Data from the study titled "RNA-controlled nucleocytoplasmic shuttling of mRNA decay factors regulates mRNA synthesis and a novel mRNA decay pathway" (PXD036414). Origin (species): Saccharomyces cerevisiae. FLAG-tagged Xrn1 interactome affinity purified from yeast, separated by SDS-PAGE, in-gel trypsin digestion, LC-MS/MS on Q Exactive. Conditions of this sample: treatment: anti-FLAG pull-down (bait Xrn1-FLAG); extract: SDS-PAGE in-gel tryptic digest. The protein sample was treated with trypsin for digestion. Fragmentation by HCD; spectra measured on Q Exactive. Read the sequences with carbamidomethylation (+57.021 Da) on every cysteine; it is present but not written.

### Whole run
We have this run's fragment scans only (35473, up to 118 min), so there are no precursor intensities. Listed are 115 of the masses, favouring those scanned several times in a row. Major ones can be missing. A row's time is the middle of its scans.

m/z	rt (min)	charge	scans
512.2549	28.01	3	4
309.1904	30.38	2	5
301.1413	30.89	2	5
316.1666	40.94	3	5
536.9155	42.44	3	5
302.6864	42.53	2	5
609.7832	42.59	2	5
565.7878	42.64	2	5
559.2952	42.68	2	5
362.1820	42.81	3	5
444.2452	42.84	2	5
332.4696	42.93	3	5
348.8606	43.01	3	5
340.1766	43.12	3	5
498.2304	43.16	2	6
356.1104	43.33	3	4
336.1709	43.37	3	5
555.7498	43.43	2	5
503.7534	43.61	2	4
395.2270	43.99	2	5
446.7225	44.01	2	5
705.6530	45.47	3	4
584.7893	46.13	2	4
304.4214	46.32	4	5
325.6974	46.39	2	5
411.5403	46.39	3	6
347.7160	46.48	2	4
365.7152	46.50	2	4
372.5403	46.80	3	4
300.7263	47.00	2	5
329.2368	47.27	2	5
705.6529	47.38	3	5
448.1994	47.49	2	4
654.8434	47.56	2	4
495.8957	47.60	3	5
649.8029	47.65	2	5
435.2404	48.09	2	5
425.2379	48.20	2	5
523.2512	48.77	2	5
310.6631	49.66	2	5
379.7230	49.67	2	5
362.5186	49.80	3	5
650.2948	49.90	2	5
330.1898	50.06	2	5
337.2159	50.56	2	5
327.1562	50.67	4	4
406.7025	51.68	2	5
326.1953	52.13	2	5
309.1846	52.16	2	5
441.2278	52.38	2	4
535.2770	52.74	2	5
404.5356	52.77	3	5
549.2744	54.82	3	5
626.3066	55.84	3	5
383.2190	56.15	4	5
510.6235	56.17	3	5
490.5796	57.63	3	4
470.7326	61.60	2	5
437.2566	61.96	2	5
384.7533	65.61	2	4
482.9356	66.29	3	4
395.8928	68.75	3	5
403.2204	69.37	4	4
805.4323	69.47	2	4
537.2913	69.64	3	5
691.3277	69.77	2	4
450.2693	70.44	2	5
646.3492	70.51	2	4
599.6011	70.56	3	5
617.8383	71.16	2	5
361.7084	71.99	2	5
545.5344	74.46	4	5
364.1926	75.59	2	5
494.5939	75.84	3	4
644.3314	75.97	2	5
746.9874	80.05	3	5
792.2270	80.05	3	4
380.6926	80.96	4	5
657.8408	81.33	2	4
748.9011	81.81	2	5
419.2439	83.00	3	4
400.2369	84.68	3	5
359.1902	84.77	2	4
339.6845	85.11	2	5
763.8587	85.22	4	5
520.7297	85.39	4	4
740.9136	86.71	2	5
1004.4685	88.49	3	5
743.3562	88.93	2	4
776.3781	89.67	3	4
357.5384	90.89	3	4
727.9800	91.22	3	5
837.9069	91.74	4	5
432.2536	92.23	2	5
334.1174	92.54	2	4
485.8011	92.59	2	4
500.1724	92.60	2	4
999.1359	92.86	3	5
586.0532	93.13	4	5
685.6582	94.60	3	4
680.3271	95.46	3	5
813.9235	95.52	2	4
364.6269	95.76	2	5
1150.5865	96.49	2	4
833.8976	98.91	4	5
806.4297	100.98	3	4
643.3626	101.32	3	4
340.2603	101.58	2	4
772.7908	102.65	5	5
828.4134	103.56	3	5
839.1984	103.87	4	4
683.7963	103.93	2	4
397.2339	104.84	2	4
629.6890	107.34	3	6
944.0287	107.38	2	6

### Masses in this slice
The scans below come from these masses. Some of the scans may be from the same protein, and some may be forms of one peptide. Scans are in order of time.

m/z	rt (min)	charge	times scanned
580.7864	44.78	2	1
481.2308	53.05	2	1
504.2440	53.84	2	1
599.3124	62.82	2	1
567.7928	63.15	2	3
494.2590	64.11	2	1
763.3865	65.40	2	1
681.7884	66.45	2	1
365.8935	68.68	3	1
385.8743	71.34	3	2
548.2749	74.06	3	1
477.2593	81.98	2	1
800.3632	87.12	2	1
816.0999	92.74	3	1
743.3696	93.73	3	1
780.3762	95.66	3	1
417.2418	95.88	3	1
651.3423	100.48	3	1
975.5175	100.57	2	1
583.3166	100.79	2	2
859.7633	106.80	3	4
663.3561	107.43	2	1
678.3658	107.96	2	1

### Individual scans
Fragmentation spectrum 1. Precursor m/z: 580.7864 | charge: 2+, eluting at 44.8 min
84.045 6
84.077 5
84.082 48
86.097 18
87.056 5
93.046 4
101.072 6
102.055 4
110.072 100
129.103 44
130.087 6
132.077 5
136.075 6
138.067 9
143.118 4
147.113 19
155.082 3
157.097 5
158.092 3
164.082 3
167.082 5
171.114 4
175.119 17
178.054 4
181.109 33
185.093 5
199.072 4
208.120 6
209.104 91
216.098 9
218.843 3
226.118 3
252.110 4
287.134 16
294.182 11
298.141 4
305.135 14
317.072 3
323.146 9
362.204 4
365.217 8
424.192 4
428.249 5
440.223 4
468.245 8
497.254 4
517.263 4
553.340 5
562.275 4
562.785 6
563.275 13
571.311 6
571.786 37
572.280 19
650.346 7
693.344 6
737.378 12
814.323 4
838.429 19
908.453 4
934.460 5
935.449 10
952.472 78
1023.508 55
Peak labels:
y_1 +R 175.119
y_6 650.346
y_7 +S 737.378
y_8 +T 838.429
y_9 +N 952.472
y_10 +A 1023.508
b_2 +HA 209.104
b_3 +N 323.146
b_4 +T 424.192
y_1-NH3 158.092
y_9-H2O 934.460
y_9-NH3 935.449
b_3-H2O 305.135
a_2 181.109
p-H2O++ 571.786
internal NT 216.098
internal ANT 287.134
imm(L/I) 86.097
imm(N) 87.056
imm(H) 110.072
Interpretation: HANTSSSITSR 99%
Source protein: Transcriptional regulatory protein UME6 (UME6, P39001)

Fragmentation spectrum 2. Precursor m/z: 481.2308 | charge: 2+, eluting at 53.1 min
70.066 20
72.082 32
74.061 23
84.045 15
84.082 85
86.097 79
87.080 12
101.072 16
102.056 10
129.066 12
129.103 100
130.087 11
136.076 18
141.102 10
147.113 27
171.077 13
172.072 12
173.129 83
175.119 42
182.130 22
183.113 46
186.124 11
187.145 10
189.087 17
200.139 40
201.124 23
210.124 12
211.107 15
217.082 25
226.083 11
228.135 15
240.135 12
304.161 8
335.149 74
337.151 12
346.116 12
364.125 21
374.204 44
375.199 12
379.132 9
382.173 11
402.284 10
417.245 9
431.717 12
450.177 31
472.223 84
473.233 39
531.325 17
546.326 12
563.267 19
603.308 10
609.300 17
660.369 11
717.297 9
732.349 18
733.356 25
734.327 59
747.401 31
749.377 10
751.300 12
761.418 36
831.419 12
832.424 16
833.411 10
Peak labels:
y_1 +R 175.119
y_2 +C 335.149
y_3 +D 450.177
y_4 +I 563.267
y_6 +GN 734.327
b_2 +QV 228.135
y_6-NH3 717.297
b_2-H2O 210.124
b_2-NH3 211.107
b_4-NH3 382.173
b_6-H2O 609.300
a_1 101.072
a_2 200.139
p-H2O++ 472.223
imm(V) 72.082
imm(Q-NH3) 84.045
imm(L/I) 86.097
Interpretation: QVGNIDCR 99%
Source protein: Periodic tryptophan protein 2 (PWP2, P25635)
Probably mixed in: KVELDAER, charge 2, m/z 480.26; its peaks: y_2 304.161, y_3 375.199, y_5 603.308, y_6 732.349, y_7 831.419

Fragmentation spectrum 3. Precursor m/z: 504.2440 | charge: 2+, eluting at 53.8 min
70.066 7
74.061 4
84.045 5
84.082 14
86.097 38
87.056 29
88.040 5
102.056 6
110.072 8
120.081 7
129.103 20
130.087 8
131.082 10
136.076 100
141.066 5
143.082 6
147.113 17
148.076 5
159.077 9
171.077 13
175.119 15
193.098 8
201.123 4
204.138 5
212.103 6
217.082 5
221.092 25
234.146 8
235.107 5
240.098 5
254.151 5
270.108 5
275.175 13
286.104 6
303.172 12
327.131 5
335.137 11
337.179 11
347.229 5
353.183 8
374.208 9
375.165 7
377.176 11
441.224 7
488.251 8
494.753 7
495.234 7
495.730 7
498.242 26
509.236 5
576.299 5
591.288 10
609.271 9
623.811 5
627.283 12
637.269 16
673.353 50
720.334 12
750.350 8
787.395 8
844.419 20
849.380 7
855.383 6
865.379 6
Peak labels:
y_1 +K 147.113
y_3 +SI 347.229
y_5 +ND 576.299
y_6 +P 673.353
y_6++ 337.179
y_7 +N 787.395
y_8 +G 844.419
b_2 +YG 221.092
b_3 +N 335.137
y_1-H2O 129.103
y_1-NH3 130.087
a_2 193.098
p-H2O++ 495.234
p-NH3++ 495.730
internal SI 201.123
internal NP 212.103
internal PND 327.131
imm(P) 70.066
imm(K-NH3) 84.082
imm(L/I) 86.097
imm(N) 87.056
imm(D) 88.040
imm(Y) 136.076
Interpretation: YGNPNDSIK 99%
Source protein: Pre-mRNA-processing factor 39 (PRP39, P39682)

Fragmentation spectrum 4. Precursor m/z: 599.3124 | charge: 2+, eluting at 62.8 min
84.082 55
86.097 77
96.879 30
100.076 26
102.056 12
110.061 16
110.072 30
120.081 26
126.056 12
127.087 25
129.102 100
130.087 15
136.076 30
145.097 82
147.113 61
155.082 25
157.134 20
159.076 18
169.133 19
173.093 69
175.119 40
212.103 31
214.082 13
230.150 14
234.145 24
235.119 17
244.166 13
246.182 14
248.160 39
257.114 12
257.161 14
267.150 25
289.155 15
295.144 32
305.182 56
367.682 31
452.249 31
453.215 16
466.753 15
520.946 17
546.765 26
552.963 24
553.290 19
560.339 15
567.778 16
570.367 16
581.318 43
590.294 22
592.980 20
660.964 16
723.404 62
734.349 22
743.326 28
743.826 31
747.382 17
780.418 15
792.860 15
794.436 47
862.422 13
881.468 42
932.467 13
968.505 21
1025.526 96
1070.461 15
Peak labels:
y_1 +K 147.113
y_2 +V 246.182
y_5 +TNV 560.339
y_6 +Y 723.404
y_7 +A 794.436
y_8 +S 881.468
y_9 +S 968.505
y_10 +G 1025.526
b_2 +AT 173.093
y_1-H2O 129.102
y_1-NH3 130.087
b_2-H2O 155.082
b_3-H2O 212.103
a_2 145.097
p-H2O++ 590.294
imm(K-NH3) 84.082
imm(Y) 136.076
Interpretation: ATGSSAYTNVVK 99%
Source protein: ATP-dependent DNA helicase MPH1 (MPH1, P40562)

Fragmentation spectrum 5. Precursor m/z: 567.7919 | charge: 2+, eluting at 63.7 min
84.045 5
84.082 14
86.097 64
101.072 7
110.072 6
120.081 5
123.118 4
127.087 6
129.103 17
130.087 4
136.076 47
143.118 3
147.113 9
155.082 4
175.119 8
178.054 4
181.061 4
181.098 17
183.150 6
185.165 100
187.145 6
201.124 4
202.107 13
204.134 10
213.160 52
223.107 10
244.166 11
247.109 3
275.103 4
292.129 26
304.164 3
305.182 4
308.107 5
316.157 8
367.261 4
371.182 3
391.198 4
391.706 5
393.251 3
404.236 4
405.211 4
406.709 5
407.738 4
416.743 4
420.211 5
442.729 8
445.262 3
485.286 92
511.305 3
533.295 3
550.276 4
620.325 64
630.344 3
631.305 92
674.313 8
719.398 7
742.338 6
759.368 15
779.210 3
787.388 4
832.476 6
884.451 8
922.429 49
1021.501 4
Peak labels:
y_1 +R 175.119
y_2 +E 304.164
y_3 +T 405.211
y_5 +PE 631.305
y_5++ 316.157
y_6 +Q 759.368
y_7 +Y 922.429
y_8 +V 1021.501
b_2 +LV 213.160
y_6-NH3 742.338
y_6-H2O++ 371.182
a_2 185.165
internal YQ 292.129
internal VYQ 391.198
imm(E-H2O) 84.045
imm(L/I) 86.097
imm(Q) 101.072
imm(Y) 136.076
Interpretation: LVYQPETER 99%
Source protein: Myosin-4 (MYO4, P32492)

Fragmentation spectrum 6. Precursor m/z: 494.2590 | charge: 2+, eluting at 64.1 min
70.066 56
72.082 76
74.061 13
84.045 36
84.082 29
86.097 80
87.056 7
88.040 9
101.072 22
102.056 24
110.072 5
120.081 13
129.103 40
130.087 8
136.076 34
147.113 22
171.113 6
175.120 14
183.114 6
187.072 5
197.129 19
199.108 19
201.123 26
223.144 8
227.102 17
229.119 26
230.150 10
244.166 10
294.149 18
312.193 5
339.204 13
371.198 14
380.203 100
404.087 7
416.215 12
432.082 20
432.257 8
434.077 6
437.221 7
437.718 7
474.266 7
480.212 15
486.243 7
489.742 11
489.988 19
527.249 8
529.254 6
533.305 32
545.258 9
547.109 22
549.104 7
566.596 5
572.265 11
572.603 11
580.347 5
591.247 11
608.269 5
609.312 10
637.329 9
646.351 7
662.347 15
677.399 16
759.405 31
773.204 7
Peak labels:
y_1 +R 175.120
y_4 +GLS 432.257
y_5 +T 533.305
y_6 +E 662.347
y_7 +P 759.405
y_7++ 380.203
y_8++ +D 437.718
b_2 +LD 229.119
y_7-H2O++ 371.198
a_2 201.123
imm(P) 70.066
imm(T) 74.061
imm(E-H2O) 84.045
imm(L/I) 86.097
imm(D) 88.040
imm(E) 102.056
Interpretation: LDPETGLSR 99%
Source protein: Cytosolic neutral trehalase (NTH1, P32356)

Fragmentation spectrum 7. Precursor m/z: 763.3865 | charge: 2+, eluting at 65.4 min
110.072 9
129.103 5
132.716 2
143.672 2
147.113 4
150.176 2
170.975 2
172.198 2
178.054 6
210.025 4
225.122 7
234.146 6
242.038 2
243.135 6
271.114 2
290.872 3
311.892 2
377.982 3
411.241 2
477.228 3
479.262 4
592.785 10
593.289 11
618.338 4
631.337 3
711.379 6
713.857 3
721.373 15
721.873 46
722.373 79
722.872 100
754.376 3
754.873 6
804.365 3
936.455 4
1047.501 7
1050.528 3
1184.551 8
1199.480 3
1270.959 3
Peak labels:
y_1 +K 147.113
y_2 +S 234.146
y_4 +NE 477.228
y_9 1047.501
y_10 +H 1184.551
y_10++ 592.785
b_2 +[Acetyl]-SL 243.135
b_4 +VH 479.262
b_6 +NQ 721.373
b_8 +TN 936.455
y_1-H2O 129.103
b_2-H2O 225.122
p-H2O++ 754.376
p-NH3++ 754.873
imm(H) 110.072
y_10++ 13C 593.289
Interpretation: [Acetyl]-SLVHNQTNLNESK 99%
Source protein: Protein WHI4 (WHI4, Q07655)

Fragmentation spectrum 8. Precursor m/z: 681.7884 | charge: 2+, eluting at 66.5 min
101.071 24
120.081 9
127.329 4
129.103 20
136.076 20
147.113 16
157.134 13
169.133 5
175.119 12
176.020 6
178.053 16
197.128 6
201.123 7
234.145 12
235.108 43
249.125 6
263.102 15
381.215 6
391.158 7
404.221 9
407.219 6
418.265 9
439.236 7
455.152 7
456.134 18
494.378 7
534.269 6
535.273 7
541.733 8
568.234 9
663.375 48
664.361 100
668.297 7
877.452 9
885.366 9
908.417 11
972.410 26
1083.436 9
Peak labels:
y_1 +K 147.113
y_2 +S 234.145
y_3 +F 381.215
y_7 885.366
y_8 +S 972.410
b_2 +DF 263.102
b_3 +Q 391.158
y_1-H2O 129.103
y_8-CH4SO 908.417
y_9-NH3 1083.436
y_9-H2O++ 541.733
a_2 235.108
imm(Q) 101.071
imm(F) 120.081
Interpretation: DFQSDM[Oxidation]QNFSK 99%
Source protein: Pumilio homology domain family member 4 (PUF4, P25339)

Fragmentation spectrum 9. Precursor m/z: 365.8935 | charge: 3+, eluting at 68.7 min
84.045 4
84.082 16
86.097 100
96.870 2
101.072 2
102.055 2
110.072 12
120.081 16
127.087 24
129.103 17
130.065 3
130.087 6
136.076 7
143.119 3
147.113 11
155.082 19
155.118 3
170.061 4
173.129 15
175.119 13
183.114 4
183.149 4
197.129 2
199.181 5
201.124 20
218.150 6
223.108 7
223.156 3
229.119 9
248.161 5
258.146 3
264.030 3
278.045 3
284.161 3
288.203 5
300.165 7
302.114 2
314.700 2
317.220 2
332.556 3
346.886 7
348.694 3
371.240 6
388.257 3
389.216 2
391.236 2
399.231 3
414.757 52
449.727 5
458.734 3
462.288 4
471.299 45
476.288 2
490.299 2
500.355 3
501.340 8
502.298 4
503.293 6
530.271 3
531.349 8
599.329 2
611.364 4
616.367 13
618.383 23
Peak labels:
y_1 +R 175.119
y_2 +I 288.203
y_5++ +SRP 314.700
y_6++ +I 371.240
y_7++ +S 414.757
y_8++ +I 471.299
y_9+++ +P 346.886
b_2 +GP 155.082
y_5-NH3 611.364
a_2 127.087
internal IS-CO 173.129
internal IS-H2O 183.114
internal IS 201.124
imm(L/I) 86.097
Interpretation: GPISISRPIR 99%
Source protein: Cytosolic neutral trehalase (NTH1, P32356)

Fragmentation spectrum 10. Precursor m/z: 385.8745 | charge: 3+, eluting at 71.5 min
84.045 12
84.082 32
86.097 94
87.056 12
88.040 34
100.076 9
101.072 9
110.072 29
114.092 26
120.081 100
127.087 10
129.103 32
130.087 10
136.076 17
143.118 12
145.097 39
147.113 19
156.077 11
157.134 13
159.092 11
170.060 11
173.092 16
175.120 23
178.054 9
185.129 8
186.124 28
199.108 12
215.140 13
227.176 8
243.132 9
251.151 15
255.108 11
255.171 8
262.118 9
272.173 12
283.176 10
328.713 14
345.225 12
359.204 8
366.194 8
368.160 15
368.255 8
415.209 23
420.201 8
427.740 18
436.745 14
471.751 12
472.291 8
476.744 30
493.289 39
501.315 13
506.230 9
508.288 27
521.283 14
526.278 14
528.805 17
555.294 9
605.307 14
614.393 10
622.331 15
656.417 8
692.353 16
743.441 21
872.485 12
Peak labels:
y_1 +K 147.113
y_4 +FNF 555.294
y_5 +H 692.353
y_6++ +H 415.209
y_7++ +L 471.751
y_8++ +V 521.283
y_1-H2O 129.103
y_1-NH3 130.087
a_1 87.056
a_2 186.124
imm(K-NH3) 84.082
imm(L/I) 86.097
imm(H) 110.072
imm(F) 120.081
Interpretation: NVLHHFNFK 99%
Source protein: Periodic tryptophan protein 2 (PWP2, P25635)

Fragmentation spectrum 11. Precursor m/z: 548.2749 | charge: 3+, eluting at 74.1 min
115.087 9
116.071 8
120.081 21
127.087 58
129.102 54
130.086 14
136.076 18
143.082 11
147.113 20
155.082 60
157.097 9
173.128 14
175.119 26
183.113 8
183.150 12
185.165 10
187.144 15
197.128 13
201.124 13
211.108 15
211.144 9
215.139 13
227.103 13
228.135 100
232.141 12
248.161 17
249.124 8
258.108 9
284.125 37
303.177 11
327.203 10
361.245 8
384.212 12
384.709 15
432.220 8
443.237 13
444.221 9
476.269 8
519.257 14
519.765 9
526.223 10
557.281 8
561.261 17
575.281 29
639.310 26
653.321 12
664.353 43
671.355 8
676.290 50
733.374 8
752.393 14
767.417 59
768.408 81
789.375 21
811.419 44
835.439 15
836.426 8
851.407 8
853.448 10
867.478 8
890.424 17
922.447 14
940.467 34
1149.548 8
Peak labels:
y_1 +R 175.119
y_2 +Q 303.177
y_3 +E 432.220
y_4 +E 561.261
y_5 +D 676.290
y_6 +L 789.375
y_7 +T 890.424
b_5 526.223
b_6 +L 639.310
b_7 +I 752.393
b_8 +T 853.448
b_8-H2O 835.439
Interpretation: TTHGELITLDEEQR via the M+1 peak 90%
Probably mixed in: GPEFSTDLTK, charge 2, m/z 547.77; its peaks: y_1 147.113, b_2 155.082, y_2 248.161, b_3 284.125, y_3 361.245, y_4 476.269, y_6 664.353, y_7 811.419, y_8 940.467

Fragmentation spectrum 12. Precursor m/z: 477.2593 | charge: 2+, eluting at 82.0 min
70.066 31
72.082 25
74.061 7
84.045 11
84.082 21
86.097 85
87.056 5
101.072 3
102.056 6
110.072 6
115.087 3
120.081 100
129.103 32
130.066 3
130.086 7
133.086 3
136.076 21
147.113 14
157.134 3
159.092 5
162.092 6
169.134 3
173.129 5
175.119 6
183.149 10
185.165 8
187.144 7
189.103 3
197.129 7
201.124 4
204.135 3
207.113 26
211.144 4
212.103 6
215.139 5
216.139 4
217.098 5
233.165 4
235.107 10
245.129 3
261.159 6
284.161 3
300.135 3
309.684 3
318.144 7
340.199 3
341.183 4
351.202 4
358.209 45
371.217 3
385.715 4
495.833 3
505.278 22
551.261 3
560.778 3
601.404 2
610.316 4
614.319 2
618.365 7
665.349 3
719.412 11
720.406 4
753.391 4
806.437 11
Peak labels:
y_1 +K 147.113
y_2 +N 261.159
y_3 +P 358.209
y_4 +F 505.278
y_5 +L 618.365
y_5++ 309.684
y_6 +T 719.412
y_7 +S 806.437
b_2 +FS 235.107
y_1-H2O 129.103
y_1-NH3 130.086
y_3-H2O 340.199
y_3-NH3 341.183
y_6-H2O++ 351.202
b_2-H2O 217.098
b_3-H2O 318.144
a_2 207.113
internal TL-CO 187.144
internal TL-H2O 197.129
internal PN 212.103
internal TL 215.139
internal FP 245.129
imm(P) 70.066
imm(T) 74.061
imm(K-NH3) 84.082
imm(L/I) 86.097
imm(N) 87.056
imm(F) 120.081
Interpretation: FSTLFPNK 99%
Source protein: N-terminal acetyltransferase B complex subunit MDM20 (MDM20, Q12387)

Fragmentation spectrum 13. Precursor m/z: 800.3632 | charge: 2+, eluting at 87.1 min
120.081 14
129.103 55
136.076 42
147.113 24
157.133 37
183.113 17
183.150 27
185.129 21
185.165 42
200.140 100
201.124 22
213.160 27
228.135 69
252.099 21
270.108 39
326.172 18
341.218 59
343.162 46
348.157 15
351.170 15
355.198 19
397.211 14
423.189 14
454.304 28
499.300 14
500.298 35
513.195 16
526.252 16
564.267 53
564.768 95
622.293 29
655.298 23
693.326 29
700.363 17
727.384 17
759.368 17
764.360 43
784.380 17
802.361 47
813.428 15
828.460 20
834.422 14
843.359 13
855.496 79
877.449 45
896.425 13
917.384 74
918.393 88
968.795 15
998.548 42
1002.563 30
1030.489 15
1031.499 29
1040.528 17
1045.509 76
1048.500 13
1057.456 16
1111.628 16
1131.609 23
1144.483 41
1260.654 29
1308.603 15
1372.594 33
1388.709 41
Peak labels:
y_1 +K 147.113
y_3 +M[Oxidation]E 423.189
y_6 +EQY 843.359
y_8 +DV 1057.456
y_9 +S 1144.483
y_11 +DL 1372.594
b_2 +NI 228.135
b_3 +D 343.162
y_1-H2O 129.103
y_11-CH4SO 1308.603
b_5-NH3 526.252
a_2 200.140
imm(Y) 136.076
Interpretation: NIDLSDVEQYM[Oxidation]EK 99%
Source protein: Ribosome biogenesis protein NOP53 (NOP53, Q12080)

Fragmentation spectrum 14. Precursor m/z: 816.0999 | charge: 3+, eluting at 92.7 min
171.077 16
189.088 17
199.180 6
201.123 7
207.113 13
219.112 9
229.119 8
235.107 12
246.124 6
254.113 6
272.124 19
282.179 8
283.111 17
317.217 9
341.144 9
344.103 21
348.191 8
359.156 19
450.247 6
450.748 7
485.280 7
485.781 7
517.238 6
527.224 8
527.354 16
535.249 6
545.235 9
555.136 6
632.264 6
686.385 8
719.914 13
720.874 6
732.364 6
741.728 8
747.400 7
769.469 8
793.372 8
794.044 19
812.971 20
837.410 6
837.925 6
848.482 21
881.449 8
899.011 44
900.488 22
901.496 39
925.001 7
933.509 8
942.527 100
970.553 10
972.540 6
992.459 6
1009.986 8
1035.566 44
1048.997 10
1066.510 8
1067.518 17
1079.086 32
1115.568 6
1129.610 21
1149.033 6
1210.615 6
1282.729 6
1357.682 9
Peak labels:
y_3 +AVK 317.217
y_5 +PI 527.354
y_7 +IE 769.469
y_12 1282.729
y_13++ +R 719.914
y_15++ +SV 812.971
y_16++ +A 848.482
y_17++ +T 899.011
y_18++ +S 942.527
y_19++ +W 1035.566
y_20++ +S 1079.086
y_21++ +T 1129.610
b_2 +ST 189.088
y_18-H2O++ 933.509
b_2-H2O 171.077
b_3-H2O 272.124
b_4-H2O 359.156
b_5-H2O 545.235
b_6-H2O 632.264
internal LD-CO 201.123
internal LD 229.119
internal PIA 282.179
Interpretation: STTSWSTASVRPSTLDIEPIAVK 99%
Source protein: Ribosome biogenesis protein NOP53 (NOP53, Q12080)

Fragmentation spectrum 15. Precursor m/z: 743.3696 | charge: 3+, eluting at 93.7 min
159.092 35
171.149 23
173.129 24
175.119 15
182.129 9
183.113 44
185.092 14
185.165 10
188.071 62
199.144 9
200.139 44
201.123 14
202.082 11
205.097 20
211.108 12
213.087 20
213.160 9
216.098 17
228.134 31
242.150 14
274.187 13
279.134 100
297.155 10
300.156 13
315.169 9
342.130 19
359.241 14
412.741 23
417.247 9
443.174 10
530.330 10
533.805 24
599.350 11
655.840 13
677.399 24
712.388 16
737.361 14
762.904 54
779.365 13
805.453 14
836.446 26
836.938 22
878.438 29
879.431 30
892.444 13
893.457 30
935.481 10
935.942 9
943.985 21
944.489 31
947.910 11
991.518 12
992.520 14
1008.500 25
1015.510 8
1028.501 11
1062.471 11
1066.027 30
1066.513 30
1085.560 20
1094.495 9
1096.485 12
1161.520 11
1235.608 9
Peak labels:
y_1 +R 175.119
y_3 +AL 359.241
y_7++ 412.741
y_9++ +IE 533.805
y_11++ +ED 655.840
y_12++ +I 712.388
y_13++ +T 762.904
y_14++ +F 836.446
y_15++ +N 893.457
y_16++ +T 943.985
y_17++ +E 1008.500
y_18++ +D 1066.027
b_2 +PD 213.087
b_3 +E 342.130
b_4 +T 443.174
y_16-NH3++ 935.481
a_2 185.092
p-H2O+++ 737.361
internal DAL 300.156
y_16++ 13C 944.489
Interpretation: PDETNFTIEDIEPRPDALR 99%
Source protein: Pre-mRNA-processing factor 39 (PRP39, P39682)

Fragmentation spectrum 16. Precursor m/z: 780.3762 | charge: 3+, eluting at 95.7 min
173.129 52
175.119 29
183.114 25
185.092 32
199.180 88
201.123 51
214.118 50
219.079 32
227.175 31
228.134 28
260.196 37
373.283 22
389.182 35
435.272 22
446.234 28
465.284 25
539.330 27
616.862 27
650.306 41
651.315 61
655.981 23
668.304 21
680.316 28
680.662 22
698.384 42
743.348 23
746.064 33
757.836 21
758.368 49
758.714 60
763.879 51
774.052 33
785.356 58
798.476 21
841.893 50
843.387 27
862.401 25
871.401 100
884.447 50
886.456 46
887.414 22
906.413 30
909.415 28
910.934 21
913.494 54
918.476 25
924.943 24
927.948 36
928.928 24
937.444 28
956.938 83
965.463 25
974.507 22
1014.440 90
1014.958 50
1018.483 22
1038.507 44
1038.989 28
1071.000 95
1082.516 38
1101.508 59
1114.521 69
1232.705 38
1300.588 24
Peak labels:
y_2 +LK 260.196
y_6 698.384
y_8 +GE 884.447
y_10 +GC 1101.508
y_12++ +PT 650.306
b_2 +AM[Oxidation] 219.079
b_10 1038.507
b_10-CH4SO 974.507
p-CH4SO+++ 758.368
Interpretation: AM[Oxidation]IQIHGVGDPTGCGEGFSFLK via the M+2 peak 85% or anything else 15%
Source protein: Transcription initiation factor TFIID subunit 1 (TAF1, P46677)

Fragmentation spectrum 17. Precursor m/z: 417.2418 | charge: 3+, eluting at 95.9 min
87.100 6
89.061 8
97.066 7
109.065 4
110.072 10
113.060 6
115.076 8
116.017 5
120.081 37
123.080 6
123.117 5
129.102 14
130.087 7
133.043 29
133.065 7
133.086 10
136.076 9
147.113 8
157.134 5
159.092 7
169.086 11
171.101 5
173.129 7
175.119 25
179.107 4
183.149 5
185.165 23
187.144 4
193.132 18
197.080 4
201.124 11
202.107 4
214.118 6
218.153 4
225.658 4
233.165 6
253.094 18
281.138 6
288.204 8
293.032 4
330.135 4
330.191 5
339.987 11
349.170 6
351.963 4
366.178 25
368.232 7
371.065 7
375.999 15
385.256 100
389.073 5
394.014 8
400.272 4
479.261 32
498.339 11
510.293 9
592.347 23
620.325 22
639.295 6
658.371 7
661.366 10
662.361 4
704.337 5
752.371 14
Peak labels:
y_1 +R 175.119
y_2 +L 288.204
y_3 +P 385.256
y_3++ 193.132
y_4 +I 498.339
y_5 +C 658.371
b_2 +DH 253.094
b_3 +I 366.178
b_4 +L 479.261
b_5 +L 592.347
b_6 +C 752.371
y_3-NH3 368.232
imm(H) 110.072
imm(C(cam)) 133.043
Interpretation: DHILLCIPLR 99%
Source protein: Mannan polymerase I complex VAN1 subunit (VAN1, P23642)

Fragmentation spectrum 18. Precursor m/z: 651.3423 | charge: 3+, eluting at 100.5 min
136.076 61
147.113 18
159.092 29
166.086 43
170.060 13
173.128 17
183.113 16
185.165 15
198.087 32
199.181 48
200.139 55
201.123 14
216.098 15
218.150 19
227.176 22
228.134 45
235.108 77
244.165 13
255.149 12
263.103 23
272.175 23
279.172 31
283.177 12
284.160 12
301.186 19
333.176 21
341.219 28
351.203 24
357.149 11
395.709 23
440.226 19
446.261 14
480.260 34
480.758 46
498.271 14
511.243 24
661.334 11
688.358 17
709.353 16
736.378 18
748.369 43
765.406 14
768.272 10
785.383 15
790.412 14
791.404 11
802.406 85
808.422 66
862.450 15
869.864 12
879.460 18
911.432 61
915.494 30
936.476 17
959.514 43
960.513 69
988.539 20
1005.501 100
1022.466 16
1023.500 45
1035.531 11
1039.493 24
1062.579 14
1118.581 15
Peak labels:
y_1 +K 147.113
y_2 +A 218.150
y_3 +D 333.176
y_4 +I 446.261
y_6 +NQ 688.358
y_7 +N 802.406
y_8 +I 915.494
b_2 +IL 227.176
y_2-H2O 200.139
y_2-NH3 201.123
y_7-NH3 785.383
a_2 199.181
imm(Y) 136.076
Interpretation: ILETSITN[Deamidated]YINNQIDAK via the M+1 peak 60% or ILETSITNYINNQIDAK via the M+2 peak 30%
The 1 Da shift has two readings: isotope or deamidation.
Source protein: Pre-mRNA-processing factor 39 (PRP39, P39682)

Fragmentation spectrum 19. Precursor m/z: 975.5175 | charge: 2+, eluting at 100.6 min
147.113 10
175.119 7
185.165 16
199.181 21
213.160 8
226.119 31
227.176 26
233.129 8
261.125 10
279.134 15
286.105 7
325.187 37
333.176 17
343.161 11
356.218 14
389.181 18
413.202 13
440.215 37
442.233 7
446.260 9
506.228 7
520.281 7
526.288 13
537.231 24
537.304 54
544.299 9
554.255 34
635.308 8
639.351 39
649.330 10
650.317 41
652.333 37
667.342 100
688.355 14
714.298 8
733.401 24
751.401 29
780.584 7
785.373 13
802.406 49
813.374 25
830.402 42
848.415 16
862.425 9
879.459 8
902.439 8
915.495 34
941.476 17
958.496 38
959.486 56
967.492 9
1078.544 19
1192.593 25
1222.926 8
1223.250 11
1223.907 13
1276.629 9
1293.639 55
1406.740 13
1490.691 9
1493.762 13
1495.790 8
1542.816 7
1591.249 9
Peak labels:
y_1 +K 147.113
y_3 +DA 333.176
y_4 +I 446.260
y_6 +NQ 688.355
y_7 +N 802.406
y_8 +I 915.495
y_9 +Y 1078.544
y_10 +N 1192.593
y_11 +T 1293.639
y_12 +I 1406.740
y_13 +S 1493.762
y_15++ +ET 862.425
b_2 +IL 227.176
b_3 +E 356.218
b_5 +TS 544.299
y_7-NH3 785.373
y_11-NH3 1276.629
b_5-H2O 526.288
a_2 199.181
Interpretation: ILETSITNYINNQIDAK 99%
Source protein: Pre-mRNA-processing factor 39 (PRP39, P39682)

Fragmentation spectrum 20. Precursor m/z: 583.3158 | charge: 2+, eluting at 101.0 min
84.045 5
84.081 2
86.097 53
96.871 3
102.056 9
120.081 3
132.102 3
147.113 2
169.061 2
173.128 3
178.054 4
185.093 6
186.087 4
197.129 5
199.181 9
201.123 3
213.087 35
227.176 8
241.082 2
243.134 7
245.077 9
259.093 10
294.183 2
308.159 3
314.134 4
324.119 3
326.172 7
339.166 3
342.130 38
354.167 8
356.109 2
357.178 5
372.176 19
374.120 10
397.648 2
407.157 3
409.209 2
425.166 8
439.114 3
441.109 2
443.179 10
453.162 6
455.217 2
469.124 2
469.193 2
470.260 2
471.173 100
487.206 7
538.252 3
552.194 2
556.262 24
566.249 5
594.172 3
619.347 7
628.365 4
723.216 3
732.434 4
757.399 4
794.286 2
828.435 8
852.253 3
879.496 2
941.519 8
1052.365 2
Peak labels:
y_1 +K 147.113
y_2 +F 294.183
y_3 +D 409.209
y_5 +PL 619.347
y_6 +L 732.434
y_7 +F 879.496
b_2 +AN 186.087
b_2-NH3 169.061
imm(K-NH3) 84.081
imm(L/I) 86.097
imm(F) 120.081
Interpretation: ANTFLPLDFK 99%
Source protein: Pre-mRNA-processing factor 39 (PRP39, P39682)

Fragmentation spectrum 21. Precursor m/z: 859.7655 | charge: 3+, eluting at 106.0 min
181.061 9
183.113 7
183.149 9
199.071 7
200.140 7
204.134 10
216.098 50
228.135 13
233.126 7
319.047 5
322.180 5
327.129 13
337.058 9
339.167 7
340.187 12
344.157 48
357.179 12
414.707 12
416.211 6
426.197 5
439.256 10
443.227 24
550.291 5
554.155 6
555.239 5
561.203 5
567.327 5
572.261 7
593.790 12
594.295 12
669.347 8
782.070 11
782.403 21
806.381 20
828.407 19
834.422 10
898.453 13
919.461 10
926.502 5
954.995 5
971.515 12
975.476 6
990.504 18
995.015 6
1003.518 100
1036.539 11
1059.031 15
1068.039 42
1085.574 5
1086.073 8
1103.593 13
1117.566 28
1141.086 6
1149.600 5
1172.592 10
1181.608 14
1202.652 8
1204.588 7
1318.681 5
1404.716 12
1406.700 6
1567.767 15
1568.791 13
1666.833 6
Peak labels:
y_2 +GK 204.134
y_4 +PD 416.211
y_7 +SM[Oxidation]R 806.381
y_8 +L 919.461
y_9 +A 990.504
y_10 +L 1103.593
y_11 +V 1202.652
y_13 +SD 1404.716
y_14 +Y 1567.767
y_15 +V 1666.833
y_16++ +E 898.453
y_17++ +I 954.995
y_18++ +P 1003.518
y_19++ +E 1068.039
y_20++ +V 1117.566
y_21++ +Q 1181.608
b_2 +SQ 216.098
b_3 +Q 344.157
b_4 +V 443.227
b_5 +E 572.261
b_7 +PI 782.403
y_9-CH4SO 926.502
y_10-H2O 1085.574
y_18-CH4SO++ 971.515
y_18-NH3++ 995.015
y_19-H2O++ 1059.031
y_21-CH4SO++ 1149.600
y_21-H2O++ 1172.592
b_2-NH3 199.071
b_3-NH3 327.129
b_4-NH3 426.197
b_5-NH3 555.239
internal QV-CO 200.140
internal QV 228.135
internal QVE-H2O 339.167
internal EPI 340.187
internal QVE 357.179
internal VEPI 439.256
Interpretation: SQQVEPIEVYSDVLALSM[Oxidation]RPDGK 99%
Source protein: Periodic tryptophan protein 2 (PWP2, P25635)

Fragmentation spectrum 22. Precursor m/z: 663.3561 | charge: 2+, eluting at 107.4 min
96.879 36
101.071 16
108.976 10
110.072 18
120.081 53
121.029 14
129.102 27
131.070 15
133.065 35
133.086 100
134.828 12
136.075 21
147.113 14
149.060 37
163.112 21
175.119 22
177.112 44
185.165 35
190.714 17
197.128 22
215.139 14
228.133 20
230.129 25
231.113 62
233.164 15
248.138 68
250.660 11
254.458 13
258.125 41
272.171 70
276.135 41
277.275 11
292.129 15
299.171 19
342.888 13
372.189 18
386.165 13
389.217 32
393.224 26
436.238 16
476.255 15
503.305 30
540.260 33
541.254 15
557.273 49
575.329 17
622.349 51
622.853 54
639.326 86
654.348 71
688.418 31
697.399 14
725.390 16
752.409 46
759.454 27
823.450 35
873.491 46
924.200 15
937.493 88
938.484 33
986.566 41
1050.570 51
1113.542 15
Peak labels:
y_1 +R 175.119
y_3 +AF 393.224
y_4 +M[Oxidation] 540.260
y_5 +V 639.326
y_6 +L 752.409
y_7 +A 823.450
y_8 +N 937.493
y_9 +L 1050.570
b_2 +QF 276.135
b_3 +L 389.217
y_5-CH4SO 575.329
y_6-CH4SO 688.418
y_7-CH4SO 759.454
y_8-CH4SO 873.491
b_2-H2O 258.125
b_3-NH3 372.189
b_5-NH3 557.273
a_1 101.071
a_2 248.138
p-H2O++ 654.348
internal LNA 299.171
imm(F) 120.081
Interpretation: QFLNALVM[Oxidation]AFR 99%
Source protein: Periodic tryptophan protein 2 (PWP2, P25635)

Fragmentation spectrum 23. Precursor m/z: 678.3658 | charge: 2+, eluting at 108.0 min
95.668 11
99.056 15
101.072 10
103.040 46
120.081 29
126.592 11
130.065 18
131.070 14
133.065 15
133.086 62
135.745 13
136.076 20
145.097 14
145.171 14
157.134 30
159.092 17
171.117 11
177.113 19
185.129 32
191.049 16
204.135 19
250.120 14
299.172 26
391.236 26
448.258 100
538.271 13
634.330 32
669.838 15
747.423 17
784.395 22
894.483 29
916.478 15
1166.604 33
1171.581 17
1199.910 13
Peak labels:
y_2 +GK 204.135
y_4 +PF 448.258
y_5 +W 634.330
y_6 +L 747.423
y_7 +F 894.483
y_9 +NY 1171.581
b_2 +LA 185.129
b_3 +N 299.172
a_2 157.134
p-NH3++ 669.838
imm(F) 120.081
imm(Y) 136.076
imm(W) 159.092
Interpretation: LANYFLWPFGK 90%
Source protein: Low affinity vacuolar monovalent cation/H(+) antiporter (VNX1, P42839)

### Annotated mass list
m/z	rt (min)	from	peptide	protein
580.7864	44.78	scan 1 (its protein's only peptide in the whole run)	HANTSSSITSR	UME6 (rests on one peptide)
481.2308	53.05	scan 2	QVGNIDCR	PWP2
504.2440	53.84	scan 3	YGNPNDSIK	PRP39
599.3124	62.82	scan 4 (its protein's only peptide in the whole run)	ATGSSAYTNVVK	MPH1 (rests on one peptide)
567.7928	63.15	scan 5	LVYQPETER	MYO4
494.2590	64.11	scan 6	LDPETGLSR	NTH1
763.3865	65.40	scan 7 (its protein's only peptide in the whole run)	[Acetyl]-SLVHNQTNLNESK	WHI4 (rests on one peptide)
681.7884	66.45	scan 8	DFQSDM[Oxidation]QNFSK	PUF4
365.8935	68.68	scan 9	GPISISRPIR	NTH1
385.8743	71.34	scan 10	NVLHHFNFK	PWP2
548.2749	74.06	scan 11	TTHGELITLDEEQR via the M+1 peak	-
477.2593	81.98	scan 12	FSTLFPNK	MDM20
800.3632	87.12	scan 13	NIDLSDVEQYM[Oxidation]EK	NOP53
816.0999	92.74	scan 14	STTSWSTASVRPSTLDIEPIAVK	NOP53
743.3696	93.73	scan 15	PDETNFTIEDIEPRPDALR	PRP39
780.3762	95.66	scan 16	AM[Oxidation]IQIHGVGDPTGCGEGFSFLK via the M+2 peak	TAF1
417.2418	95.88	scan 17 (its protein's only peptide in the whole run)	DHILLCIPLR	VAN1 (rests on one peptide)
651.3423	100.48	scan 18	ILETSITN[Deamidated]YINNQIDAK via the M+1 peak (uncertain)	PRP39
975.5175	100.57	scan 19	ILETSITNYINNQIDAK	PRP39
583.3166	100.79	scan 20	ANTFLPLDFK	PRP39
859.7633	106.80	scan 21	SQQVEPIEVYSDVLALSM[Oxidation]RPDGK	PWP2
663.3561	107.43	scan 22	QFLNALVM[Oxidation]AFR	PWP2
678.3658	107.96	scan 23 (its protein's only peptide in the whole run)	LANYFLWPFGK	VNX1 (rests on one peptide)

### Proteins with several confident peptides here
- Scans 2, 10, 21 and 22: 4 peptides of Periodic tryptophan protein 2 (PWP2, P25635). These scans cover residues 88-96, 506-528, 549-556 and 734-744 of its 923 residues.
- Scans 3, 15, 18, 19 and 20: 4 peptides of Pre-mRNA-processing factor 39 (PRP39, P39682). These scans cover residues 2-20, 62-70, 317-326 and 402-418 of its 629 residues.
- Scans 6 and 9: 2 peptides of Cytosolic neutral trehalase (NTH1, P32356). These scans cover residues 405-413 and 613-622 of its 751 residues.
- Scans 13 and 14: 2 peptides of Ribosome biogenesis protein NOP53 (NOP53, Q12080). These scans cover residues 27-39 and 193-215 of its 455 residues.